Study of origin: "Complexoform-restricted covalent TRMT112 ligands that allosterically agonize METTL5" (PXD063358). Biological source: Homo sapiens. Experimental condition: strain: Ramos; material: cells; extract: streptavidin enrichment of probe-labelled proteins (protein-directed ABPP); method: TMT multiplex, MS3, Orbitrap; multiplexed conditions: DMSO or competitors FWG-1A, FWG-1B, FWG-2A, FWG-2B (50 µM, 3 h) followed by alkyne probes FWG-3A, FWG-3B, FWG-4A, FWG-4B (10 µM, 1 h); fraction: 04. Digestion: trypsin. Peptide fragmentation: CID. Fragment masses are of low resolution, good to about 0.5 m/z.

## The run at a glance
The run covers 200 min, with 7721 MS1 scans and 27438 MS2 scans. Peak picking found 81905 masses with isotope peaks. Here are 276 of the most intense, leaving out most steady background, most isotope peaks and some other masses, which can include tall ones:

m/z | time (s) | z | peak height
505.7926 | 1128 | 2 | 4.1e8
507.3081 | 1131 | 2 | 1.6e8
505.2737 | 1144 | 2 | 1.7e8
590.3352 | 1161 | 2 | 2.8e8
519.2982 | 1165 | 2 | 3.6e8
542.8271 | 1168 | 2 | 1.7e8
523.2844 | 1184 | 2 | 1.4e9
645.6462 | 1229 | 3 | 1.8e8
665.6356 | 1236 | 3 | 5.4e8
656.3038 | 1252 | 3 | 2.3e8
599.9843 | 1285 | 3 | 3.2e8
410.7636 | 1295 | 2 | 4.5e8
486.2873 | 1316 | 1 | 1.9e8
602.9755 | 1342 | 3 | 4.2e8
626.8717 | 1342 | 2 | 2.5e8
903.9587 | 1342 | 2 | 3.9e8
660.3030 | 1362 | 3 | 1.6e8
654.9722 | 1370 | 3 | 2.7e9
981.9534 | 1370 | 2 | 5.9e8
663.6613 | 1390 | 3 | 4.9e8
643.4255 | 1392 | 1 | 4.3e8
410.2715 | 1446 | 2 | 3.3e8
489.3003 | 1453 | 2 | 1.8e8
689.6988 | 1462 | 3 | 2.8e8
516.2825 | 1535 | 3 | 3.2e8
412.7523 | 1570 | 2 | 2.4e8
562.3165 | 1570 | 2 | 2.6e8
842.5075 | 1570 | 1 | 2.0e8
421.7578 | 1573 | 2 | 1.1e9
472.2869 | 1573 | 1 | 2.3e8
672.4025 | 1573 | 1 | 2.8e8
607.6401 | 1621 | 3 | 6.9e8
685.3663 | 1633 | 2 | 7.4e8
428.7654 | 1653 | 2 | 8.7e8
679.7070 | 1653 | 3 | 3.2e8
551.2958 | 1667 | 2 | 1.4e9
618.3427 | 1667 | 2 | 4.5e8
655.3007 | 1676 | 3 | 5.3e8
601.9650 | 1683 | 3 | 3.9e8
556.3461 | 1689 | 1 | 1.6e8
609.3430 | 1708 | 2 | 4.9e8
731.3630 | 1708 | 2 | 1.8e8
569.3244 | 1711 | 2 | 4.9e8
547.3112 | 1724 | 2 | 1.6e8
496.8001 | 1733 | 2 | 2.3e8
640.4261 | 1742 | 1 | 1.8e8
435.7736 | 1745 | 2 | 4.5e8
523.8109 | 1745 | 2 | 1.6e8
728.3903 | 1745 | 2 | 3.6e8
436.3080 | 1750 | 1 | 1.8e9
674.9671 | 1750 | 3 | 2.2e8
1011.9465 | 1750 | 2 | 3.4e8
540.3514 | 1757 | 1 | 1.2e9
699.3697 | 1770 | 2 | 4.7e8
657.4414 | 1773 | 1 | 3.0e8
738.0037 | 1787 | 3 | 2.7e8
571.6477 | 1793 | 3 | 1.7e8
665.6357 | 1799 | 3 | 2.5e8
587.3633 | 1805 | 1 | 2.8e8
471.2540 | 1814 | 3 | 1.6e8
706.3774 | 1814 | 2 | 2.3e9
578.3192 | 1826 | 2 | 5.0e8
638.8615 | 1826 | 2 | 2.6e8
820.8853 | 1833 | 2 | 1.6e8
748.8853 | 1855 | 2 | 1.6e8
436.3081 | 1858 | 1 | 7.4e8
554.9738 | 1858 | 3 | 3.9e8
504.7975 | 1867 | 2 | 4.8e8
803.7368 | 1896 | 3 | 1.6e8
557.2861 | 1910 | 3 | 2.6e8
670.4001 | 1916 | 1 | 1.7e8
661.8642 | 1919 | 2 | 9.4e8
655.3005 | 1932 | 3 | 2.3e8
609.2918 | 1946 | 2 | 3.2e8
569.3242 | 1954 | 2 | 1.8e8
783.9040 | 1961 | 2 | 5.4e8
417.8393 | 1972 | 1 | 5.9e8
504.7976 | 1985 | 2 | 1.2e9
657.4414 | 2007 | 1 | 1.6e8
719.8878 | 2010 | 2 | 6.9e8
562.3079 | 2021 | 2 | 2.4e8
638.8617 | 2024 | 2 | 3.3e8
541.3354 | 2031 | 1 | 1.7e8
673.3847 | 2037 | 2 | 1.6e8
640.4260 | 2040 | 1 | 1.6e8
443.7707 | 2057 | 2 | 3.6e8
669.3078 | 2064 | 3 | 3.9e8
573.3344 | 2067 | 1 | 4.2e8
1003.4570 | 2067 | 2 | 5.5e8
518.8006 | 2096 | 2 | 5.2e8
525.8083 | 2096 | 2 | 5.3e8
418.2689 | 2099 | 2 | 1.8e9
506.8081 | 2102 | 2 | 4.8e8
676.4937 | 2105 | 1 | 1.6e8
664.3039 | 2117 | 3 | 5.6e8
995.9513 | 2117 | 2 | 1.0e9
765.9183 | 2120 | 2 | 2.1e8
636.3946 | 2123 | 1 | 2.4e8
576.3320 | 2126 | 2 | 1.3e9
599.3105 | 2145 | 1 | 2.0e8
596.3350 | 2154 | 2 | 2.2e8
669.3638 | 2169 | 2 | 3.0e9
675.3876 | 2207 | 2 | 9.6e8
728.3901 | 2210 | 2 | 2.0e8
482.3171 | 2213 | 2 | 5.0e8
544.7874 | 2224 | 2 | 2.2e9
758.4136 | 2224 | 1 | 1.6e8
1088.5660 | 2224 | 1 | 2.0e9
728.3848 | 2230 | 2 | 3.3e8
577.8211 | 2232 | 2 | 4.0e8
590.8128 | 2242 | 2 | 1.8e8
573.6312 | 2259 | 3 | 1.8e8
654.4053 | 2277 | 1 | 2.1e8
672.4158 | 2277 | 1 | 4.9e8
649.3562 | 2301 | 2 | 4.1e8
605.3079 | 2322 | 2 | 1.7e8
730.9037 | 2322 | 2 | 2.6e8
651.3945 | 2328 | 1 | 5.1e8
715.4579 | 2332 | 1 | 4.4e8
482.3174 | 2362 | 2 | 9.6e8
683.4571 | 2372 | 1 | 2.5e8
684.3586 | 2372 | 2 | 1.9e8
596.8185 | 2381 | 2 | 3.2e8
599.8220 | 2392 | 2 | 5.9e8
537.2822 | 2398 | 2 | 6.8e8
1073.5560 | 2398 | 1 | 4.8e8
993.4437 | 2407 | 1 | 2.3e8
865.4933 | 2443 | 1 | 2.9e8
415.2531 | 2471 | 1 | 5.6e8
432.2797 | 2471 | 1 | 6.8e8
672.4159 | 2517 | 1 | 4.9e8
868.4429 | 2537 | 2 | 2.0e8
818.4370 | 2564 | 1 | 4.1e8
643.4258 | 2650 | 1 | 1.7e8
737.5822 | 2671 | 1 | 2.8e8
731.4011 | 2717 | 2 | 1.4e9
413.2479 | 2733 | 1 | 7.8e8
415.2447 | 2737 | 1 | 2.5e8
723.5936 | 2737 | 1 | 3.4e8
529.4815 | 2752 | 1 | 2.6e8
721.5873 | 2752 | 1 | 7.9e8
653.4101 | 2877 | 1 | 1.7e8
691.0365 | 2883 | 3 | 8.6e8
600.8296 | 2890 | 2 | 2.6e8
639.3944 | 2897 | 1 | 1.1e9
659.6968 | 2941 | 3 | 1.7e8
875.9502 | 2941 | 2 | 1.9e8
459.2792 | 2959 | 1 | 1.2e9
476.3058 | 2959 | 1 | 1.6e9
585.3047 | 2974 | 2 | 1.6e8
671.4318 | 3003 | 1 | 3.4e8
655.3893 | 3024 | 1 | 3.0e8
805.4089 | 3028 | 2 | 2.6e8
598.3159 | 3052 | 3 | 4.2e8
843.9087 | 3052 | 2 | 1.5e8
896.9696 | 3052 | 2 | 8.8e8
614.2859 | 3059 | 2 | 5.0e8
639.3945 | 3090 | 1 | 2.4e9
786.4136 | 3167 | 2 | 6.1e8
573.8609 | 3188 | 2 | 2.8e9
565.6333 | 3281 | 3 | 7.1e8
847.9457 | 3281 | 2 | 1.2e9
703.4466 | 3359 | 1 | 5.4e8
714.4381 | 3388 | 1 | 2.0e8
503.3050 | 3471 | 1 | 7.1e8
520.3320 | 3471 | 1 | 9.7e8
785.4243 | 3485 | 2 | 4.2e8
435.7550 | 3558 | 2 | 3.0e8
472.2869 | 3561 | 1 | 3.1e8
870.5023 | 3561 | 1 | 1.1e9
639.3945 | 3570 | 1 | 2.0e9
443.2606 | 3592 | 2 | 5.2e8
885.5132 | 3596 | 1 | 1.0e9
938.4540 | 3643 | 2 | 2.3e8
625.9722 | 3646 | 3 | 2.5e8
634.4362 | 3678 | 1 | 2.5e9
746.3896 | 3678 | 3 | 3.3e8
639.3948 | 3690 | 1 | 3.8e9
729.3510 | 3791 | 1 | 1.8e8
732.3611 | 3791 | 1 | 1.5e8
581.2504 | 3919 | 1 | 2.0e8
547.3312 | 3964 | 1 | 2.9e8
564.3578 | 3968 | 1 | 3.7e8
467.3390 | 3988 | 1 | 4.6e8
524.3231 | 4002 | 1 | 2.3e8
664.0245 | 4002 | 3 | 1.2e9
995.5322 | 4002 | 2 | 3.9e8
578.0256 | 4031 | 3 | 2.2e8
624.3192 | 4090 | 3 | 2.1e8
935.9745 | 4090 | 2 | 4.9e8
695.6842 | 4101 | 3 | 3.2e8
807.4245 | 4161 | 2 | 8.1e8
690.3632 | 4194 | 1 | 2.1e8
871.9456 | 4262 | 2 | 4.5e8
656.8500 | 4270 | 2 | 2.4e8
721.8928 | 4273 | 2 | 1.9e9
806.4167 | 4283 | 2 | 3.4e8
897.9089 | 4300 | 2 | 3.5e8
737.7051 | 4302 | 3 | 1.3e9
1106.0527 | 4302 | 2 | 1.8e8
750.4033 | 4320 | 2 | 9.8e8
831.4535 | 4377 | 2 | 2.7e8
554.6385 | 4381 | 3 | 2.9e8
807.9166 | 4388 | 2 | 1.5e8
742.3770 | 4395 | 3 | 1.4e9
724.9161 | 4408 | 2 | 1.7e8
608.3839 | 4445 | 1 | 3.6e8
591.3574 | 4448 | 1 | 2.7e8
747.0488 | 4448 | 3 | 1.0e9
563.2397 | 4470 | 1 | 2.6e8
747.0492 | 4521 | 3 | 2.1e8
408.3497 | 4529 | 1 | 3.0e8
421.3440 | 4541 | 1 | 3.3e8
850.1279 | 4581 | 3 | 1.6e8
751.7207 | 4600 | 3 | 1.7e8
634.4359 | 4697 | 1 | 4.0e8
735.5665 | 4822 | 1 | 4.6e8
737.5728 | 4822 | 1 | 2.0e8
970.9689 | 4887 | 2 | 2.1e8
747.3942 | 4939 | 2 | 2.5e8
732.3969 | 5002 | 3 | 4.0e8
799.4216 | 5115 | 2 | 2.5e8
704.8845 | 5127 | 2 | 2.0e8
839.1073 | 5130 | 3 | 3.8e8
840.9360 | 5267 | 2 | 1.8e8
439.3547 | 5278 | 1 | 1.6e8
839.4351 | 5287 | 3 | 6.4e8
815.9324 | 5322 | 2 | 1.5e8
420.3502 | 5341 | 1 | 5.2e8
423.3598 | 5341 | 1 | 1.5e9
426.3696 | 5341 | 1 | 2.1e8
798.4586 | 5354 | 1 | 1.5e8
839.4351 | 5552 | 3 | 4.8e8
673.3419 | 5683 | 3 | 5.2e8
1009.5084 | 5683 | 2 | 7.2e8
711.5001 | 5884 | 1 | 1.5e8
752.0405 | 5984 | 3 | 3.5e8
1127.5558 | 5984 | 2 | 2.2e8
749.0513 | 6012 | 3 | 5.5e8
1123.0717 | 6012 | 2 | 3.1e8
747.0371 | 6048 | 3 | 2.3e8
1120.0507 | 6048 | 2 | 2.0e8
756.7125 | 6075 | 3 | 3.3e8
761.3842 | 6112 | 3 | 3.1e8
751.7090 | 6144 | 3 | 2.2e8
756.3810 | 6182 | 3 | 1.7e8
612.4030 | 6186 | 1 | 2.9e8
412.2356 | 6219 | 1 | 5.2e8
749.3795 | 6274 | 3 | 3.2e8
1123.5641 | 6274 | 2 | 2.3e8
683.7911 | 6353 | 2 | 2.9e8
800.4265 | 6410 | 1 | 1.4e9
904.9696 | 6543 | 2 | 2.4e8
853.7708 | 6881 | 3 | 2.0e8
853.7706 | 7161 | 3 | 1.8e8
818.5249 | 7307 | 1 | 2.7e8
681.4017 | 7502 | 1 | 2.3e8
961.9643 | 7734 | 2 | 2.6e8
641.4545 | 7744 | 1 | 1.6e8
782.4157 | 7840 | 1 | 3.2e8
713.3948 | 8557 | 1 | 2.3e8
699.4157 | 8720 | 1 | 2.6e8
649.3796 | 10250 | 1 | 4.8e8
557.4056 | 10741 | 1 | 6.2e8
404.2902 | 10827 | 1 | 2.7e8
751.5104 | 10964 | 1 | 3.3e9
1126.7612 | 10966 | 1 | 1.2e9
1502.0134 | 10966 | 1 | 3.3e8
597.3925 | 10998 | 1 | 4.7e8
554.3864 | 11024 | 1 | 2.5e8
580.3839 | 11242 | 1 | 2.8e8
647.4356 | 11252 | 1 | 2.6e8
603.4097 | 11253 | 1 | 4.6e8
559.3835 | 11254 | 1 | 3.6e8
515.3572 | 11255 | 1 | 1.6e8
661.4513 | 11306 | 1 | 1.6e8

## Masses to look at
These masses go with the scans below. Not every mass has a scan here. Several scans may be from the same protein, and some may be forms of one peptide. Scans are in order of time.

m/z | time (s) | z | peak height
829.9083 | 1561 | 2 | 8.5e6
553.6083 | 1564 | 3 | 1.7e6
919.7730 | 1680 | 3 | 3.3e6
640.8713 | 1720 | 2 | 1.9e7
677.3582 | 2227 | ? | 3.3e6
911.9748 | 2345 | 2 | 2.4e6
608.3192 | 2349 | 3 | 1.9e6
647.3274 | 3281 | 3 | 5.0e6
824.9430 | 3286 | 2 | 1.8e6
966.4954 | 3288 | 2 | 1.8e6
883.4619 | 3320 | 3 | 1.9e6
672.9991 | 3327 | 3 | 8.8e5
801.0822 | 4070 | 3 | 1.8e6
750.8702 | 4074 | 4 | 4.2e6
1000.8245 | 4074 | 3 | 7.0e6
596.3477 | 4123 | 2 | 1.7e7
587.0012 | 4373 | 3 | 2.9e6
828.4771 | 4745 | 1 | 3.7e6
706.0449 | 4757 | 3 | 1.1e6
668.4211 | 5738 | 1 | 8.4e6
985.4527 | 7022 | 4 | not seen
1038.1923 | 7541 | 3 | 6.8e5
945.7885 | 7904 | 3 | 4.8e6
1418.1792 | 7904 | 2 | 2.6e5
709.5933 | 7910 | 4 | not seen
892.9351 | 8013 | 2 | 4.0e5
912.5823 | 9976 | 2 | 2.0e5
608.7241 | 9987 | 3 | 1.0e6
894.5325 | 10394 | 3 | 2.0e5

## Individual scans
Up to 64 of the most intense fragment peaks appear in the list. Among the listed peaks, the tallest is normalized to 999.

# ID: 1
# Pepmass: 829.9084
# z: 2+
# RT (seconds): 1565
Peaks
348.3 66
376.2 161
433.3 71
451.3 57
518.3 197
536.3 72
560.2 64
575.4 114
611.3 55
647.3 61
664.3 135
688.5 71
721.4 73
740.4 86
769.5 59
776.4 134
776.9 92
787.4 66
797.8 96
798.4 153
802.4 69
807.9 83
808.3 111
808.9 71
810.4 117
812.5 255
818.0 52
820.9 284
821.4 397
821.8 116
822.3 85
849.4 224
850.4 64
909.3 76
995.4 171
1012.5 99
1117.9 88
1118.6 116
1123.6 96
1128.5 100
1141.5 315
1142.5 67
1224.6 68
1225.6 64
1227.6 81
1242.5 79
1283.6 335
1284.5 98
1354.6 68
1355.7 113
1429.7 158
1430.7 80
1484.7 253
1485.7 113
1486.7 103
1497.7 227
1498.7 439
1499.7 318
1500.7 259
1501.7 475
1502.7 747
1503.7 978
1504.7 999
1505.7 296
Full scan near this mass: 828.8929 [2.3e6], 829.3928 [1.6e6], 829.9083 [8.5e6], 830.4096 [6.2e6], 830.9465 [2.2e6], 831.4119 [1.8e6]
Sequence: [+304.2071]-AC[+57.0215]QGQYETIER
Match probability: 0.99
Peak assignments: y10 at 1283.6; b7 at 1141.5; parent-H2O 2+ at 820.9; b10 at 1484.7; b5 at 849.4; y4 or b2-H2O at 518.3; y8 at 995.4; b1 at 376.2; b3 at 664.3; y6 at 810.4; b10 isotope at 1485.7; b9 at 1355.7; b6 at 1012.5; y10 isotope at 1284.5; y9 at 1123.6; b8 at 1242.5; b4 at 721.4; b2 at 536.3; b8-H2O at 1224.6; b7 isotope at 1142.5; a1 at 348.3; b5 isotope at 850.4

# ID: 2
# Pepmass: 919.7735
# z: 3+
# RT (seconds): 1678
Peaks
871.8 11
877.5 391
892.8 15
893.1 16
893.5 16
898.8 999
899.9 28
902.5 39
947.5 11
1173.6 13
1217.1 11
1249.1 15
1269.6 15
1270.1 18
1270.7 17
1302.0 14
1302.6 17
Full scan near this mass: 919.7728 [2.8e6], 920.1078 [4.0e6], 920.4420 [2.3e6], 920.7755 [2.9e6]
Sequence: [+304.2071]-QM[+15.9949]M[+15.9949]SATAQNREPESVEQLESR
Match probability: 0.60
Runners-up: another sequence or form (prob. 0.40)
Peak assignments: y15-H2O 2+ at 877.5

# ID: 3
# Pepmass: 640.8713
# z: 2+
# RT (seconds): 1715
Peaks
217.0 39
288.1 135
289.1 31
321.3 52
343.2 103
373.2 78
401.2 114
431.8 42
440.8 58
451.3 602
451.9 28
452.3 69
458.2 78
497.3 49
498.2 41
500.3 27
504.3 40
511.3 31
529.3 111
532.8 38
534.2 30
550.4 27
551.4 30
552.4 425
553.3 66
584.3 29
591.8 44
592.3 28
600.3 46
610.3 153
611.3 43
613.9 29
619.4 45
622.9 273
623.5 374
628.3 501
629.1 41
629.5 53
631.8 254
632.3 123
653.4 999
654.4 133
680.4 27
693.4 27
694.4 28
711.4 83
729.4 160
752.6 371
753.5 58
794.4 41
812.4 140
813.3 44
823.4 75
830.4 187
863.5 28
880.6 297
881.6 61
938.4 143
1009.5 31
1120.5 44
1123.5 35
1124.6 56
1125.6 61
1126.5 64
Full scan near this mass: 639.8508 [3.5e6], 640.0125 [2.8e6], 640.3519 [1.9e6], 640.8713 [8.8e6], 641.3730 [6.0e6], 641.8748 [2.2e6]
Sequence: SEAIQVTTK[+304.2071]
Match probability: 0.99
Peak assignments: y3 at 653.4; y1 at 451.3; b6 at 628.3; y2 at 552.4; y4 at 752.6; y5 at 880.6; parent-H2O 2+ at 631.8; b8 at 830.4; b7 at 729.4; b6-H2O at 610.3; b8-H2O at 812.4; b3 at 288.1; y3 isotope at 654.4; b4 at 401.2; b5 at 529.3; b7-H2O at 711.4; y2 isotope at 553.3; y5 isotope at 881.6; y4 isotope at 753.5; y5 2+ at 440.8; y6 2+ at 497.3; a6 at 600.3; b8-H2O isotope at 813.3; b2 at 217.0; y7 2+ at 532.8; b5-H2O at 511.3; y5-NH3 at 863.5

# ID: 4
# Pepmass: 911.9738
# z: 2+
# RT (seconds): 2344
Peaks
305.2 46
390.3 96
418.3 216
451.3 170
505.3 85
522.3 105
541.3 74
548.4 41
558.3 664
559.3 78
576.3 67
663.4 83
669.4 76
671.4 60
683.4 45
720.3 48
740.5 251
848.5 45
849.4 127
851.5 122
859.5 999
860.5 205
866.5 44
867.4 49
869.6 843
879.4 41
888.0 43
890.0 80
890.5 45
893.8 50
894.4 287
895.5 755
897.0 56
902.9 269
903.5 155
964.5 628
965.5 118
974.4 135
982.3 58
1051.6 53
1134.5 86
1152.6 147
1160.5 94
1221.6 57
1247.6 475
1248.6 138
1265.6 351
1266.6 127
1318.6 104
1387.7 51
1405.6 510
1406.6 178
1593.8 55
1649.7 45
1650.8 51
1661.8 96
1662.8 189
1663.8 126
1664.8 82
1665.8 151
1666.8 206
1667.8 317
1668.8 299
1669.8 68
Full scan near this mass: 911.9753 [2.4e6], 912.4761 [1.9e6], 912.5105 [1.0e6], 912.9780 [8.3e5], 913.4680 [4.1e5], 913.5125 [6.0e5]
Sequence: [+304.2071]-LSASGEDSTIPQASR
Match probability: 0.99
Peak assignments: y8 at 859.5; y5 at 558.3; b7 at 964.5; y14 at 1405.6; y12 at 1247.6; b10 at 1265.6; parent-H2O 2+ at 902.9; b1 at 418.3; y8 isotope at 860.5; y14 isotope at 1406.6; b9 at 1152.6; y12 isotope at 1248.6; y9 at 974.4; b6 at 849.4; b10 isotope at 1266.6; b7 isotope at 965.5; y13 at 1318.6; a1 at 390.3; y11 at 1160.5; b9-H2O at 1134.5; b2 at 505.3; b4 at 663.4; y5 isotope at 559.3; y5-NH3 at 541.3; b3 at 576.3; y6 at 671.4; b8 at 1051.6; y14-H2O at 1387.7; b5 at 720.3; a3 at 548.4

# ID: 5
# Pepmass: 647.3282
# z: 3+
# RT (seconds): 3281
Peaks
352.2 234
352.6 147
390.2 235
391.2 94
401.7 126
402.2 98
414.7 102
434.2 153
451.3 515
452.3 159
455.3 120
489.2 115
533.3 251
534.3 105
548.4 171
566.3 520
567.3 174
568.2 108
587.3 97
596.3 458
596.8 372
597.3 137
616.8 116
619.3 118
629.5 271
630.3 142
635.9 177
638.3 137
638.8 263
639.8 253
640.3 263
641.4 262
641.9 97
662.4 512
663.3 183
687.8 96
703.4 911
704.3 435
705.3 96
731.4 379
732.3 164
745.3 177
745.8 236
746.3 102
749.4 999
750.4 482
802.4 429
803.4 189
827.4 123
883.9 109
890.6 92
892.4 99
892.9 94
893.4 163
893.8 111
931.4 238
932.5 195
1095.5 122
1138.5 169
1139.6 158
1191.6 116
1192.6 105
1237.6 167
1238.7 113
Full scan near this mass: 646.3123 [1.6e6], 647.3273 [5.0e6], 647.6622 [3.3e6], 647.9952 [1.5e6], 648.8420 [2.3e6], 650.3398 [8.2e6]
Sequence: [+304.2071]-EVESPYEVHDYIR
Match probability: 0.99
Peak assignments: b4 at 749.4; y5 at 703.4; y4 at 566.3; y3 at 451.3; b3 at 662.4; b4 isotope at 750.4; y9 2+ at 596.3; y6 at 802.4; b4-H2O at 731.4; b2 at 533.3; y7 at 931.4; y5 2+ at 352.2; y6 isotope at 803.4; b3 isotope at 663.3; y4 isotope at 567.3; b7 at 1138.5; b8 at 1237.6; b4-H2O isotope at 732.3; y3 isotope at 452.3; b1 at 434.2; y6 2+ at 401.7; b8 2+ at 619.3; y9 at 1191.6; b8 isotope at 1238.7; b2 isotope at 534.3; y9 isotope at 1192.6; b9 2+ at 687.8

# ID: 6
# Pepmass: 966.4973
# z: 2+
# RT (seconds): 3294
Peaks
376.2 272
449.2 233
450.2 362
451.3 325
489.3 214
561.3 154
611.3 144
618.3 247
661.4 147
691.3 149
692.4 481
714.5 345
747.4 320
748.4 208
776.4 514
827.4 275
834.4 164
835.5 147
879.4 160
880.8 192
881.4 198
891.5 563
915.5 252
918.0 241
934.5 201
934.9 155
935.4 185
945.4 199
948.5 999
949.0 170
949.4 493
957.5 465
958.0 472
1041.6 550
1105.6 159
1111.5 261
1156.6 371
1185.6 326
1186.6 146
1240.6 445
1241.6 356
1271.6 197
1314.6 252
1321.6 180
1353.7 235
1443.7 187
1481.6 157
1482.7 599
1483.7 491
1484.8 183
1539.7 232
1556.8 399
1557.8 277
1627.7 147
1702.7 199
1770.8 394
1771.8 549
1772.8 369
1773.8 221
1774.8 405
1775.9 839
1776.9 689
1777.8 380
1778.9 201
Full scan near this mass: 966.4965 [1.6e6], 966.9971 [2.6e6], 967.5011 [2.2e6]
Sequence: [+304.2071]-NLEDDTLSEC[+57.0215]K[+304.2071]
Match probability: 0.99
Peak assignments: b5 at 891.5; y6 at 1041.6; b4 at 776.4; parent-H2O 2+ at 958.0; y7 at 1156.6; y4 at 827.4; y8 at 1271.6; b9 at 1321.6; b7 at 1105.6; b10 at 1481.6; b3 at 661.4; y2 at 611.3

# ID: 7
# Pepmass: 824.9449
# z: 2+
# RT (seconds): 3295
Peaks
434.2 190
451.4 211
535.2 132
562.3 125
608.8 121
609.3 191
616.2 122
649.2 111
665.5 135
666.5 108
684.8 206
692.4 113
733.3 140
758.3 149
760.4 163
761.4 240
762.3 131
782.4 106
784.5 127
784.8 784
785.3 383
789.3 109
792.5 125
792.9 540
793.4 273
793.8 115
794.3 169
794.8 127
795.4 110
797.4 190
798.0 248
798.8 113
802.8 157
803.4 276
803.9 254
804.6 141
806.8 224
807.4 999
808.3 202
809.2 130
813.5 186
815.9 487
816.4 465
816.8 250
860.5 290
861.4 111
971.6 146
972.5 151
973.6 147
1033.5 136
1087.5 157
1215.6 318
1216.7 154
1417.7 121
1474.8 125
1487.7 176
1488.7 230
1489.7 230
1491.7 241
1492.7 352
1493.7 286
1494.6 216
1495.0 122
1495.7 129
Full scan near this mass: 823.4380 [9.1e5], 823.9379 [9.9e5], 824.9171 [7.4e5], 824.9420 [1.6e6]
Sequence: none found

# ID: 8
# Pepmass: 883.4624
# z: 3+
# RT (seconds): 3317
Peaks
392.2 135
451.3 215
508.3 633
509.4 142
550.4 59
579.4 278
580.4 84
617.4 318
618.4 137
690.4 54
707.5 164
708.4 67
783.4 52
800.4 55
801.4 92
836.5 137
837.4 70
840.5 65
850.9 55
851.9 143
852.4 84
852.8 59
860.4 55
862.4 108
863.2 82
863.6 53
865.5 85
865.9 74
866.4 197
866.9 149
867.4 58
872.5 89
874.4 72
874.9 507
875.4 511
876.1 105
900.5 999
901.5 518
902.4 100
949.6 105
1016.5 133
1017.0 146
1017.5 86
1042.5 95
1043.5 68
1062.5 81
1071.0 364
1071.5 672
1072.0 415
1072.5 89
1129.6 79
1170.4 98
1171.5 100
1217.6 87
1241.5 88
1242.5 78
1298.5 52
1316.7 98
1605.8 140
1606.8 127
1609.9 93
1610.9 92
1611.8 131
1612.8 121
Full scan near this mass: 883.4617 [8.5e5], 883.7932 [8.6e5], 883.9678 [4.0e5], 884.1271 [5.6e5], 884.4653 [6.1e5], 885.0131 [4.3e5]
Sequence: [+304.2071]-SPQPSVPEQSDNELEQAGK[+304.2071]
Match probability: 0.99
Peak assignments: b6 at 900.5; b17 2+ at 1071.5; y2 at 508.3; b6 isotope at 901.5; y13 2+ at 875.4; y17-H2O 2+ or y17-NH3 2+ at 1072.0; b3 at 617.4; y3 at 579.4; y1 at 451.3; y4 at 707.5; y16 2+ at 1017.0; y2 isotope at 509.4; y5 at 836.5; b3 isotope at 618.4; b1 at 392.2; y6 at 949.6; b5 at 801.4; a6 at 872.5; y3 isotope at 580.4; y13-H2O 2+ at 865.9; y5 isotope at 837.4; y4 isotope at 708.4; b13 2+ at 850.9; y4-NH3 at 690.4; b5-H2O at 783.4

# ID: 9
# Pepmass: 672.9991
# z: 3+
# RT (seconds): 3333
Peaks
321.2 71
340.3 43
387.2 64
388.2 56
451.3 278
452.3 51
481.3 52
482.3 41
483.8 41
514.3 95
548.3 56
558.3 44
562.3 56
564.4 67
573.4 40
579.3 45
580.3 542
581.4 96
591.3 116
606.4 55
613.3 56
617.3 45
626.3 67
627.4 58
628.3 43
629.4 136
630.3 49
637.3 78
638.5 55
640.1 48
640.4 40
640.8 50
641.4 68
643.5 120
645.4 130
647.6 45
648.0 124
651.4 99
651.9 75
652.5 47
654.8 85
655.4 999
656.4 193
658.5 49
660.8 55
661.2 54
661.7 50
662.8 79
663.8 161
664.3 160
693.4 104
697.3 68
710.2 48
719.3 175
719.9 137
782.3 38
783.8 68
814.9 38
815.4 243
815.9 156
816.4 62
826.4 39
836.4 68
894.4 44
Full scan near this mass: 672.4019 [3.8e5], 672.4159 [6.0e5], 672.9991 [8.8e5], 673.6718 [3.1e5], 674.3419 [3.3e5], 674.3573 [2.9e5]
Sequence: DEAQTQYSQC[+57.0215]LIEK[+304.2071]
Match probability: 0.80
Runners-up: another sequence or form (prob. 0.20)
Peak assignments: b6-H2O at 655.4; y2 at 580.3; y1 at 451.3; b6-H2O isotope at 656.4; b12 2+ at 719.3; y8-H2O 2+ at 663.8; y7 2+ at 591.3; y3 at 693.4; y2 isotope at 581.4; b7 at 836.4; y1 isotope at 452.3

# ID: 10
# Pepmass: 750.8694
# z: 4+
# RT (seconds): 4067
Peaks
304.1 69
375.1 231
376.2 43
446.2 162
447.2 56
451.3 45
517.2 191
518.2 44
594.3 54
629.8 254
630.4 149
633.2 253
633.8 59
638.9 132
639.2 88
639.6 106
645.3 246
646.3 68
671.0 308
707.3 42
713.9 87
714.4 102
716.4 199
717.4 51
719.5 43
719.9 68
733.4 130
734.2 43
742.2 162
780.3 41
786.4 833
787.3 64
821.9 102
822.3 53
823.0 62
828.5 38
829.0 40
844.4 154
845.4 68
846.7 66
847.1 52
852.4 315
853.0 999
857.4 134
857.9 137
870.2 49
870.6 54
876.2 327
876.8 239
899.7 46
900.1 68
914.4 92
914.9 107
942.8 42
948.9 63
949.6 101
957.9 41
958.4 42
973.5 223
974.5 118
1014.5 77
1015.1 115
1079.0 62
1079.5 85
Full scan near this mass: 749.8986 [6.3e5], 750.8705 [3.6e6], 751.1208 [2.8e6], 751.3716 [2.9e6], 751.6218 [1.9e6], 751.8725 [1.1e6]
Sequence: [+304.2071]-M[+15.9949]AEIGEHVAPSEAANSLEQAQAAAER
Match probability: 0.99
Peak assignments: b12 2+ at 786.4; y13-H2O 2+ at 671.0; b9 2+ at 629.8; y6 at 645.3; y3 at 375.1; y9 at 973.5; y7 at 716.4; y5 at 517.2; y4 at 446.2; y8 at 844.4; b14 2+ at 857.9; y9 isotope at 974.5; b15 2+ at 914.9; b13 2+ at 821.9; b18 2+ at 1079.5; b17 2+ at 1014.5; y2 at 304.1; y8 isotope at 845.4; y6 isotope at 646.3; y4 isotope at 447.2; b8 2+ at 594.3; b5 at 822.3; y7 isotope at 717.4; y5 isotope at 518.2; y3 isotope at 376.2; b16 2+ at 957.9

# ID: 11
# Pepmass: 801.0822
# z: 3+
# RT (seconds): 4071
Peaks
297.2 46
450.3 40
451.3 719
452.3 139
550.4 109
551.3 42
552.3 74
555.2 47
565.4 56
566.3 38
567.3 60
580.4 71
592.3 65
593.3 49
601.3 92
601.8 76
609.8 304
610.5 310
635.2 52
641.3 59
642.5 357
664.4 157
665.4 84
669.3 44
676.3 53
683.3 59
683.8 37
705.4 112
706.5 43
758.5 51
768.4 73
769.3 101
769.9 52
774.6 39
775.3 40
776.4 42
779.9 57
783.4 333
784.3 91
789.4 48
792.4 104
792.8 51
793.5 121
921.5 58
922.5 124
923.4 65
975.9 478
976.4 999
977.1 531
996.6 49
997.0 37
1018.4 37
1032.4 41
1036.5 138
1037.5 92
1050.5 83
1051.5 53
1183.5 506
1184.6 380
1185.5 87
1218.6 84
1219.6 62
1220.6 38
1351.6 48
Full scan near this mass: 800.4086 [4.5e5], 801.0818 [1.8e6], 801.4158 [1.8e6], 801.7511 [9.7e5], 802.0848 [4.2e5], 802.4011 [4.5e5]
Sequence: [+304.2071]-ATEVSEDFPAQEENVK[+304.2071]
Match probability: 0.99
Peak assignments: b15 2+ at 976.4; y1 at 451.3; b8 at 1183.5; b8 isotope at 1184.6; y8 2+ at 609.8; y3 at 664.4; y1 isotope at 452.3; b7 at 1036.5; y5 at 922.5; y4 at 793.5; b4 at 705.4; y2 at 550.4; b5 at 792.4; y8-NH3 2+ or y8-H2O 2+ at 601.3; b7 isotope at 1037.5; y3 isotope at 665.4; y8 at 1218.6; y6 at 1050.5; b8 2+ at 592.3; y5 isotope at 923.4; y8 isotope at 1219.6; y9 2+ at 683.3; b6 at 921.5; b10 2+ at 676.3; y6 isotope at 1051.5; b10 at 1351.6; b4 isotope at 706.5; y2 isotope at 551.3

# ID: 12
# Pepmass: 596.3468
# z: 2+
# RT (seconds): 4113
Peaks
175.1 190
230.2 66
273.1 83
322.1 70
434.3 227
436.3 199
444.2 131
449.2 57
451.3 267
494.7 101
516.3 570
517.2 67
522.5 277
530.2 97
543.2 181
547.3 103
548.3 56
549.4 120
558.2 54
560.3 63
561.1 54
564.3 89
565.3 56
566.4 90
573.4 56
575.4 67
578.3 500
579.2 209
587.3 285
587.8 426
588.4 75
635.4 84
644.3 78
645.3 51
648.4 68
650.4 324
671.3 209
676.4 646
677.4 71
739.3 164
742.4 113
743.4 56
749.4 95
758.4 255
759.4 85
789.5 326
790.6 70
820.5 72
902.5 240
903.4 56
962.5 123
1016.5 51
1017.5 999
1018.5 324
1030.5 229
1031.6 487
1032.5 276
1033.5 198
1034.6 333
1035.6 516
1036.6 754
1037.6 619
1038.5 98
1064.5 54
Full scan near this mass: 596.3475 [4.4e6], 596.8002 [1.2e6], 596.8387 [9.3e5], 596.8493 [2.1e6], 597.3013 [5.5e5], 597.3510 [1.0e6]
Sequence: [+304.2071]-ELELLDR
Match probability: 0.98
Peak assignments: b6 at 1017.5; b3 at 676.4; y4 at 516.3; b4 at 789.5; b6 isotope at 1018.5; parent-H2O 2+ at 587.3; y6 at 758.4; b5 at 902.5; b1 at 434.3; y1 at 175.1; b2 at 547.3; y6 isotope at 759.4; y2-NH3 at 273.1; b3 isotope at 677.4; b4 isotope at 790.6; a3 at 648.4; y4 isotope at 517.2; b5 isotope at 903.4

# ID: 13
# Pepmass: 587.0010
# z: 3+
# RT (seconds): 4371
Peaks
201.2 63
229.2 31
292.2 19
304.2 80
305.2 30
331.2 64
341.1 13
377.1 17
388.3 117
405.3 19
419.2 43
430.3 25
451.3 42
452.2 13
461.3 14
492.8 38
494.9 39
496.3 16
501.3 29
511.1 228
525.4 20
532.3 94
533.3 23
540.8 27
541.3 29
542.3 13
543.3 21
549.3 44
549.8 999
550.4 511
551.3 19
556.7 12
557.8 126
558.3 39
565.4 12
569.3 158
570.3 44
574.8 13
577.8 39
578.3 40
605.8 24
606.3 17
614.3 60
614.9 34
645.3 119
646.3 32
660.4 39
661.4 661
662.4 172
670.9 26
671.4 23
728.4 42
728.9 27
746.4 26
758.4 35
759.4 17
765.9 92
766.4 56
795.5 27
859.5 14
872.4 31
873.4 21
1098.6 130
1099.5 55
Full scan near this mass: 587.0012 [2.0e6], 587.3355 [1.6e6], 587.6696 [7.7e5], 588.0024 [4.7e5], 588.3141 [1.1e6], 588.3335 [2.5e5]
Sequence: DIK[+304.2071]PENLLLDER
Match probability: 0.99
Peak assignments: y9 2+ at 549.8; b3 at 661.4; y10 3+ at 511.1; b3 isotope at 662.4; y9 at 1098.6; b7 2+ at 557.8; y5 at 645.3; y4 at 532.3; y10 2+ at 765.9; y2 at 304.2; b3 2+ at 331.2; a2 at 201.2; b8 2+ at 614.3; y9 isotope at 1099.5; y3 at 419.2; b10 2+ at 728.4; y5 isotope at 646.3; b2 at 229.2; y7 at 872.4; y9-H2O 2+ at 540.8; b9 2+ at 670.9; y4 isotope at 533.3; y7 isotope at 873.4

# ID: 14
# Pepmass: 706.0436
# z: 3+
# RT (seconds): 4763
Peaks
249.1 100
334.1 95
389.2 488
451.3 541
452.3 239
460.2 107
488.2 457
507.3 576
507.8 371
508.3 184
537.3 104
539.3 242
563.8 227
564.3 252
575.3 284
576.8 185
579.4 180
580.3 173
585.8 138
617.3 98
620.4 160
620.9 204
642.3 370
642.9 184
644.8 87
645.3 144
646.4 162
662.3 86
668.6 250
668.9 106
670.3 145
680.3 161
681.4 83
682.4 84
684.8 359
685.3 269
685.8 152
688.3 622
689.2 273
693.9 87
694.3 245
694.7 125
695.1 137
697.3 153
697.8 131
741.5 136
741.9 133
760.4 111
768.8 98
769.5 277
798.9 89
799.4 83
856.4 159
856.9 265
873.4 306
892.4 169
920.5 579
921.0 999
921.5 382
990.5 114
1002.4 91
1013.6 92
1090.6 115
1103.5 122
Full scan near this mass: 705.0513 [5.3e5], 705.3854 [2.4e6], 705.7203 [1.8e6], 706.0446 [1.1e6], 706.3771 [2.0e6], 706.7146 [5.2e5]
Sequence: IYGADDIELLPEAQHK[+304.2071]
Match probability: 0.99
Peak assignments: y14 2+ at 921.0; y6 2+ at 507.3; y1 at 451.3; y9 2+ at 684.8; y4-H2O at 769.5; y12 2+ at 856.9; y15 3+ at 668.6; y8 2+ at 620.4; y10 2+ at 741.5; b10 at 1103.5; b9 at 990.5; a2 at 249.1; b6-H2O at 617.3; b3 at 334.1; y6 at 1013.6; y11 2+ at 798.9

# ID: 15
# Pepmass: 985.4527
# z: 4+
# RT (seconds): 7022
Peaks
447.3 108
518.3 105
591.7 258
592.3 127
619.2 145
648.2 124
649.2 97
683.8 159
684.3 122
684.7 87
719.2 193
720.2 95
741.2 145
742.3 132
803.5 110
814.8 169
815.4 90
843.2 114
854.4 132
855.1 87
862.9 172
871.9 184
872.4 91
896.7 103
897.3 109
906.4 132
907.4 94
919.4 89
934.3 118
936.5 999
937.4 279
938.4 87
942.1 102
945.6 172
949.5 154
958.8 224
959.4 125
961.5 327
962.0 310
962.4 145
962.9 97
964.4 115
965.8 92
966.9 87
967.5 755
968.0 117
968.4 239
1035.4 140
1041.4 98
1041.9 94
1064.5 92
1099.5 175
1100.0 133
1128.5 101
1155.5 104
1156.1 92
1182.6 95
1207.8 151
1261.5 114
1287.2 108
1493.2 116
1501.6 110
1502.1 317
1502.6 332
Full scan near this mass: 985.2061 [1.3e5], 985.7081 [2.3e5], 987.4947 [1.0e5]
Sequence: [+304.2071]-EQDDTAAM[+15.9949]LADFIDC[+57.0215]PPDDEK[+304.2071]PPPPTEPDS picked at isotope +1
Match probability: 0.85
Runners-up: another sequence or form (prob. 0.15)
Peak assignments: y9 at 936.5; y15 2+ at 961.5; b21 2+ at 1502.1; y9 isotope at 937.4; y17 2+ at 1099.5; b7 at 1035.4; b6 at 964.4; y4 at 447.3; y18 2+ at 1155.5; y16 2+ at 1041.4; b8 at 1182.6

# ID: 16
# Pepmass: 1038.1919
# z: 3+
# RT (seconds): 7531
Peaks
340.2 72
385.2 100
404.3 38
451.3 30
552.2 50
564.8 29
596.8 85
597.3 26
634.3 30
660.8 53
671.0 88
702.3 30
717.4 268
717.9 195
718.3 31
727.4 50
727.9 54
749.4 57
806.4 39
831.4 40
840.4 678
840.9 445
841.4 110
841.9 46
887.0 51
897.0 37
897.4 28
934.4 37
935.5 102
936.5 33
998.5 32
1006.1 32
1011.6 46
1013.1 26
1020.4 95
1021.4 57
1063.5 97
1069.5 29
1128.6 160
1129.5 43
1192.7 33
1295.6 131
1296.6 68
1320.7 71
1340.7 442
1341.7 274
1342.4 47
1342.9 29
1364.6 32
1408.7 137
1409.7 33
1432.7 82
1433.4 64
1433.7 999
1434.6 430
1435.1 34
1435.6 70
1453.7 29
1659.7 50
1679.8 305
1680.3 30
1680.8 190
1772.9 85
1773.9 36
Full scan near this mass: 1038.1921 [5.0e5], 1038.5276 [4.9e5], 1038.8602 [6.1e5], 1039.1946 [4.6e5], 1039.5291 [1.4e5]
Sequence: [+304.2071]-VTEDGEQEQIPELPDPSLEM[+15.9949]GILPR
Match probability: 0.99
Peak assignments: b10 at 1433.7; y15 2+ at 840.4; y12 at 1340.7; b10 isotope at 1434.6; y15 at 1679.8; y12 isotope at 1341.7; b10 2+ at 717.4; y10 at 1128.6; y23-H2O 2+ at 1295.6; b6 at 935.5; y3 at 385.2; b7 at 1063.5; y12 2+ at 671.0; b8 2+ at 596.8; b13 at 1772.9; b9 at 1320.7; b4 at 749.4; y13 2+ at 727.9; b13 2+ at 887.0; b12 at 1659.7; y10 isotope at 1129.5; y7 at 831.4; b5 at 806.4; b1 at 404.3; y16 2+ at 897.0; b13 isotope at 1773.9; b6 isotope at 936.5; b22 2+ at 1364.6; y6 at 702.3; b3 at 634.3; y13 at 1453.7; y10 2+ at 564.8

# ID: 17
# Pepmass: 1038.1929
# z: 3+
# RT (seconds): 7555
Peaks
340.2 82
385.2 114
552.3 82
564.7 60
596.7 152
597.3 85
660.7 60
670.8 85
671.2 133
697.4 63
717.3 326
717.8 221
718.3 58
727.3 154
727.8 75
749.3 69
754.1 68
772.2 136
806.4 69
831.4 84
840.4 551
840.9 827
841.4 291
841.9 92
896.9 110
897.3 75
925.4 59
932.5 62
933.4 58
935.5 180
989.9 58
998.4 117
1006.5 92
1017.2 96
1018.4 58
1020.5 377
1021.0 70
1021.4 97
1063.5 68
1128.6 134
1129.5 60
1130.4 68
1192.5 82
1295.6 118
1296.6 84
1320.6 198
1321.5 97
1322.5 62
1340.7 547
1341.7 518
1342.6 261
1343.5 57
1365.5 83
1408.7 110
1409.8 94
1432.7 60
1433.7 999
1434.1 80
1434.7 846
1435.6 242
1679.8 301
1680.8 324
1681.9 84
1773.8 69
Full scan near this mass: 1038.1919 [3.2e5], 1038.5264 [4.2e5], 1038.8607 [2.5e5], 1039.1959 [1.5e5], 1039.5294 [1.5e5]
Same precursor as scan 16 and at about the same time. Recurring here: that scan's y7, y10, y10 2+, y12, y12 2+, y15, y15 2+ and y16 2+.
Sequence: [+304.2071]-VTEDGEQEQIPELPDPSLEM[+15.9949]GILPR
Match probability: 0.99
Peak assignments: b10 at 1433.7; y15 2+ at 840.4; y12 at 1340.7; y12 isotope at 1341.7; b10 2+ at 717.3; y15 isotope at 1680.8; y15 at 1679.8; b9 at 1320.6; b6 or b14 2+ at 935.5; y13 2+ at 727.3; b8 2+ at 596.7; y10 at 1128.6; y12 2+ at 671.2; y23-H2O 2+ at 1295.6; y3 at 385.2; y16 2+ at 896.9; b9 isotope at 1321.5; y7 at 831.4; b8 at 1192.5; b5 at 806.4; b4 at 749.3; b7 at 1063.5; y10 isotope at 1129.5; y10 2+ at 564.7

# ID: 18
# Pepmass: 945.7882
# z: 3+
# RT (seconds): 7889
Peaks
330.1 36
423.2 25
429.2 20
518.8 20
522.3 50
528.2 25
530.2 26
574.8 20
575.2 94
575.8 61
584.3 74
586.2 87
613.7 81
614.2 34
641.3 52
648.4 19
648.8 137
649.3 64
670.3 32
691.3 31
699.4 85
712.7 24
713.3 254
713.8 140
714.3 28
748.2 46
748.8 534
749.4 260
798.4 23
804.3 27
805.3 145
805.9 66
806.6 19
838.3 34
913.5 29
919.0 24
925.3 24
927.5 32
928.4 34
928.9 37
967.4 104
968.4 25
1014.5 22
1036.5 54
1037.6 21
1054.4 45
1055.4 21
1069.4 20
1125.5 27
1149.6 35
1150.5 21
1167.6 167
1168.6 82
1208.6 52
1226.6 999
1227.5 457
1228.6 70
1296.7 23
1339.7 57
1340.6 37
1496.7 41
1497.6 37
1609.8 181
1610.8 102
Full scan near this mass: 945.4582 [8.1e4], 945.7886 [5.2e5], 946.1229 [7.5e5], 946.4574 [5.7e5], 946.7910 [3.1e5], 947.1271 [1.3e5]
Sequence: [+304.2071]-QEEFESIEEALPDTDVLYM[+15.9949]TR
Match probability: 0.99
Peak assignments: y10 at 1226.6; b10 2+ at 748.8; y10 isotope at 1227.5; b11 at 1609.8; b7 at 1167.6; b11 2+ at 805.3; b9 2+ at 713.8; b8 2+ at 648.8; b5 at 967.4; b11 isotope at 1610.8; y4 at 586.2; y5 at 699.4; b7 isotope at 1168.6; y10 2+ at 613.7; y11 at 1339.7; b6-H2O at 1036.5; y10-H2O at 1208.6; b6 at 1054.4; b10 at 1496.7; y11 isotope at 1340.6; b10 isotope at 1497.6; b7-H2O at 1149.6; b4 at 838.3; y11 2+ at 670.3; b3 at 691.3; y7 at 913.5; b17 2+ at 1125.5; y3 at 423.2; b5 isotope at 968.4; y6 at 798.4; b8 at 1296.7; y8 at 1014.5; b6 isotope at 1055.4; b6-H2O isotope at 1037.6

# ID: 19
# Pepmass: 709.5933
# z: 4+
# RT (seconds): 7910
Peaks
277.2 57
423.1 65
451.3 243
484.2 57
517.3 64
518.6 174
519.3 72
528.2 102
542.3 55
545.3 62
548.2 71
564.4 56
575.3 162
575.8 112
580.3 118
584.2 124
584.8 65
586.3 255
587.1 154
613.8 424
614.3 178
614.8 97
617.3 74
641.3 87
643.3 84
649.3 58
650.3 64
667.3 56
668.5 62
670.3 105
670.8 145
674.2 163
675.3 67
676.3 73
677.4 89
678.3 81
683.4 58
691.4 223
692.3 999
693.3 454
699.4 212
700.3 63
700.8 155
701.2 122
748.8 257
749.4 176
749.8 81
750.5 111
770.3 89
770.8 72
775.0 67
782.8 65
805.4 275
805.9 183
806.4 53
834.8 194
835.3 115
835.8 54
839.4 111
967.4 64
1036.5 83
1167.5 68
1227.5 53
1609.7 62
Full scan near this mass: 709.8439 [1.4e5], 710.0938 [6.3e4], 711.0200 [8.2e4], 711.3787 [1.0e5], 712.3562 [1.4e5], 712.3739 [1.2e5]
The same neutral mass as scan 18, in a different charge state and at about the same time. The peaks in common include that scan's b7, b10 2+, b11, b11 2+, y3, y4, y5 and y10 2+.
Sequence: [+304.2071]-QEEFESIEEALPDTDVLYM[+15.9949]TR
Match probability: 0.90
Peak assignments: y10 2+ at 613.8; b11 2+ at 805.4; b10 2+ at 748.8; y4 at 586.3; b3 at 691.4; y5 at 699.4; y14 2+ at 834.8; y11 2+ at 670.8; y13 2+ at 770.3; b6-H2O at 1036.5; b7 at 1167.5; y3 at 423.1; b5 at 967.4; y5 isotope at 700.3; b11 at 1609.7; b2-NH3 at 545.3

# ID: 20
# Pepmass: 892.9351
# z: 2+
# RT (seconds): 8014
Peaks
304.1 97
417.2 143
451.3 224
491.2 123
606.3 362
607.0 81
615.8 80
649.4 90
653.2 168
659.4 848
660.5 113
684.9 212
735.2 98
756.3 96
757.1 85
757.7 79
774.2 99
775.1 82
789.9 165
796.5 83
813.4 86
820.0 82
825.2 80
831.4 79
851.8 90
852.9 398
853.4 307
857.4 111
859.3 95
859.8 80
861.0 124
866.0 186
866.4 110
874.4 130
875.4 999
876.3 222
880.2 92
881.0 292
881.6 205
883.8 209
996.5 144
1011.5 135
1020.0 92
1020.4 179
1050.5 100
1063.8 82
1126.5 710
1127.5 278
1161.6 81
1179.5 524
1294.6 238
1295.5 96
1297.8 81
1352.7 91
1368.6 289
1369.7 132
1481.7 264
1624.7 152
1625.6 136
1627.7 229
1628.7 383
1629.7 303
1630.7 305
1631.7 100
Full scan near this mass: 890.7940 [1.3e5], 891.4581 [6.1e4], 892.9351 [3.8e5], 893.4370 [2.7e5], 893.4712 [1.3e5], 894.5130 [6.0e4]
Sequence: [+304.2071]-WDEFEDILEER
Match probability: 0.98
Peak assignments: y5 at 659.4; b6 at 1126.5; y9 at 1179.5; b2 at 606.3; b6 isotope at 1127.5; b9 at 1481.7; y10 at 1294.6; parent-H2O 2+ at 883.8; b5 at 1011.5; b1 at 491.2; y5 isotope at 660.5; y8 at 1050.5; b3 at 735.2; y2 at 304.1; y10 isotope at 1295.5; b8 at 1352.7

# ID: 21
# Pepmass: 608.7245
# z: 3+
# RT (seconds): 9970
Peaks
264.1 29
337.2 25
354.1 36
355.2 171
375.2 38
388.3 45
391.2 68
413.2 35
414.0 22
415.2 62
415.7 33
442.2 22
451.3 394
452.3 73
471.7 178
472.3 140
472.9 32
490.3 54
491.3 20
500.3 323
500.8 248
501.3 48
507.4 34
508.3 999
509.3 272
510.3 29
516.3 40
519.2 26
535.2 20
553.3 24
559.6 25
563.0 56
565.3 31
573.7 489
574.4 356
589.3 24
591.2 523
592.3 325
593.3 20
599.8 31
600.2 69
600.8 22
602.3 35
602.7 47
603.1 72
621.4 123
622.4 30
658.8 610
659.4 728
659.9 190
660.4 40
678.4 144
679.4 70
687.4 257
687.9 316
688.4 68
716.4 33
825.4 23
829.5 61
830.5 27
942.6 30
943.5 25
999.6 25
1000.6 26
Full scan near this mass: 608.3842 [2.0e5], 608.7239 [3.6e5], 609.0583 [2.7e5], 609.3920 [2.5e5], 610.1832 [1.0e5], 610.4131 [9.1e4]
Sequence: [+304.2071]-VALAGLLGFGLGK[+304.2071]
Match probability: 0.99
Peak assignments: y2 at 508.3; b11 2+ at 658.8; b9 2+ at 573.7; y1 at 451.3; b8 2+ at 500.3; b12 2+ at 687.9; y2 isotope at 509.3; b7 2+ at 471.7; y4 at 678.4; y3 at 621.4; y1 isotope at 452.3; y4 isotope at 679.4; b6 2+ at 415.2; b6 at 829.5; b5 at 716.4; y3 isotope at 622.4; b7 at 942.6; b6 isotope at 830.5; b8 at 999.6; y5 at 825.4

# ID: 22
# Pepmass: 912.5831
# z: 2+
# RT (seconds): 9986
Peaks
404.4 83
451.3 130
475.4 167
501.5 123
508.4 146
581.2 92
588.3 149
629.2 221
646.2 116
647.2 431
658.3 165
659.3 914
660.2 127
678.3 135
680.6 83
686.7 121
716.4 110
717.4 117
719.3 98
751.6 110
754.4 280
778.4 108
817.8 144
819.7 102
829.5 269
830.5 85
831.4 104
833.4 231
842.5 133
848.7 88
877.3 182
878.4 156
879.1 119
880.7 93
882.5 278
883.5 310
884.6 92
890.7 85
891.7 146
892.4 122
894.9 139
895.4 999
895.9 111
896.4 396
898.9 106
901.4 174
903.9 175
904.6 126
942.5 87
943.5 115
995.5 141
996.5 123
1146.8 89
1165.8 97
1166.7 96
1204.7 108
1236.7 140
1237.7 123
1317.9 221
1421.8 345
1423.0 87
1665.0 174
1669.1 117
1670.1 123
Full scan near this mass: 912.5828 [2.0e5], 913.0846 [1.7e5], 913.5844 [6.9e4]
The same neutral mass as scan 21, in a different charge state and at about the same time. Recurring here: that scan's b5, b6, b7, y1, y2 and y4.
Sequence: [+304.2071]-VALAGLLGFGLGK[+304.2071]
Match probability: 0.99
Peak assignments: b4 at 659.3; y6 at 882.5; b6 at 829.5; parent-H2O 2+ at 903.9; b2 at 475.4; b3 at 588.3; y2 at 508.4; y7 at 995.5; y10 at 1236.7; y4 at 678.3; y1 at 451.3; b4 isotope at 660.2; y10 isotope at 1237.7; b5 at 716.4; y9 at 1165.8; b9 at 1146.8; b7 at 942.5; b6 isotope at 830.5; b1 at 404.4

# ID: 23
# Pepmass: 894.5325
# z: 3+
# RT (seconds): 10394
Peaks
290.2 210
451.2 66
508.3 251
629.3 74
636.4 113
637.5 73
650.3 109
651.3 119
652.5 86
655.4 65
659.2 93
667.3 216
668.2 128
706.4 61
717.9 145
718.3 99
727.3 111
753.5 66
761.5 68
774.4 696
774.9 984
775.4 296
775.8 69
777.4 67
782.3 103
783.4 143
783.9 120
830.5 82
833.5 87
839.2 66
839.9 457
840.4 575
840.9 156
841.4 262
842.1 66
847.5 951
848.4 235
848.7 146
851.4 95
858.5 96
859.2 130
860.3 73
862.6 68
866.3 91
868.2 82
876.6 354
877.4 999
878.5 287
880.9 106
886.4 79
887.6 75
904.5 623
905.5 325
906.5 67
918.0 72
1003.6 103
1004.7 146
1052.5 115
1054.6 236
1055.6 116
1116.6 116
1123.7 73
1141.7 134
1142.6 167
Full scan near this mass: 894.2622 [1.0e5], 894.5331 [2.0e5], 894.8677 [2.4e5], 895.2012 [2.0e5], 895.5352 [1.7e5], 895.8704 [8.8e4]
Sequence: [+304.2071]-QIITFFSPLTILVGPNGAGK[+304.2071]
Match probability: 0.99
Peak assignments: y6 at 847.5; b11-H2O 2+ at 774.4; y7 at 904.5; b12 2+ at 840.4; y7 isotope at 905.5; y2 at 508.3; b6 at 1054.6; y6 isotope at 848.4; y3 2+ at 290.2; b10-H2O 2+ at 717.9; b11 2+ at 783.4; b7 at 1141.7; b6 isotope at 1055.6; y9 at 1116.6; y4 at 636.4; y8 at 1003.6; b7-H2O at 1123.7; b14 2+ at 918.0; y1 at 451.2

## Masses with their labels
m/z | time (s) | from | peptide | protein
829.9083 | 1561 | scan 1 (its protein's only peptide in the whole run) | [+304.2071]-AC[+57.0215]QGQYETIER | TBC1D10A (rests on one peptide)
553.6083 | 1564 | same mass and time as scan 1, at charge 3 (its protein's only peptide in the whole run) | [+304.2071]-AC[+57.0215]QGQYETIER | TBC1D10A (rests on one peptide)
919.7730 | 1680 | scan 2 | [+304.2071]-QM[+15.9949]M[+15.9949]SATAQNREPESVEQLESR (uncertain) | SNX8, if the peptide is right
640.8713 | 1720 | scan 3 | SEAIQVTTK[+304.2071] | GNPAT
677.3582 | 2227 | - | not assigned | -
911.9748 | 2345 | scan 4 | [+304.2071]-LSASGEDSTIPQASR | BCL6
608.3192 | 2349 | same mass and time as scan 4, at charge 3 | [+304.2071]-LSASGEDSTIPQASR | BCL6
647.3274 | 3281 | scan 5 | [+304.2071]-EVESPYEVHDYIR | GIGYF2
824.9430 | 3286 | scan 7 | not assigned | -
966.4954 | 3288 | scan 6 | [+304.2071]-NLEDDTLSEC[+57.0215]K[+304.2071] | ZNF638
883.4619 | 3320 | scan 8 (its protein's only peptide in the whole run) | [+304.2071]-SPQPSVPEQSDNELEQAGK[+304.2071] | ESCO1 (rests on one peptide)
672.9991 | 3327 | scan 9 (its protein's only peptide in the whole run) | DEAQTQYSQC[+57.0215]LIEK[+304.2071] (uncertain) | CARD11, if the peptide is right (rests on one peptide)
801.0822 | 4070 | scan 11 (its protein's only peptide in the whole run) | [+304.2071]-ATEVSEDFPAQEENVK[+304.2071] | DPY19L3 (rests on one peptide)
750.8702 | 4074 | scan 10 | [+304.2071]-M[+15.9949]AEIGEHVAPSEAANSLEQAQAAAER | CAD
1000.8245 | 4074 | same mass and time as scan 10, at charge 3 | [+304.2071]-M[+15.9949]AEIGEHVAPSEAANSLEQAQAAAER | CAD
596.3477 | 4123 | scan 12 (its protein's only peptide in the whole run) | [+304.2071]-ELELLDR | GSDMD (rests on one peptide)
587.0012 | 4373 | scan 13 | DIK[+304.2071]PENLLLDER | CHEK1
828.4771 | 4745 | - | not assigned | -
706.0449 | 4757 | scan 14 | IYGADDIELLPEAQHK[+304.2071] | MTHFD1
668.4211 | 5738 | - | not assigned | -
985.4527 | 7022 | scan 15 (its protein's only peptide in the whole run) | [+304.2071]-EQDDTAAM[+15.9949]LADFIDC[+57.0215]PPDDEK[+304.2071]PPPPTEPDS picked at isotope +1 | PELP1 (rests on one peptide)
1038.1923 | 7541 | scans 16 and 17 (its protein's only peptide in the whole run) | [+304.2071]-VTEDGEQEQIPELPDPSLEM[+15.9949]GILPR | POLA1 (rests on one peptide)
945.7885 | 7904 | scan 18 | [+304.2071]-QEEFESIEEALPDTDVLYM[+15.9949]TR | CAD
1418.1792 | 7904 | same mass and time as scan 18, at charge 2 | [+304.2071]-QEEFESIEEALPDTDVLYM[+15.9949]TR | CAD
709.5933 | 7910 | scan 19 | [+304.2071]-QEEFESIEEALPDTDVLYM[+15.9949]TR | CAD
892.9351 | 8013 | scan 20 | [+304.2071]-WDEFEDILEER | GNPAT
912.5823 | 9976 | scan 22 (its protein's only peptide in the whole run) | [+304.2071]-VALAGLLGFGLGK[+304.2071] | OCIAD2 (rests on one peptide)
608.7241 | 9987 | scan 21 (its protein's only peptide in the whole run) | [+304.2071]-VALAGLLGFGLGK[+304.2071] | OCIAD2 (rests on one peptide)
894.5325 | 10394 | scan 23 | [+304.2071]-QIITFFSPLTILVGPNGAGK[+304.2071] | RAD50

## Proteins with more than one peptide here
- Scans 3 and 20: 2 peptides of Dihydroxyacetone phosphate acyltransferase (GNPAT, O15228). These scans cover residues 32-42 and 546-554 of its 680 residues.
- Scans 10, 18 and 19: 2 peptides of Multifunctional protein CAD (CAD, P27708). These scans cover residues 522-547 and 2126-2146 of its 2225 residues.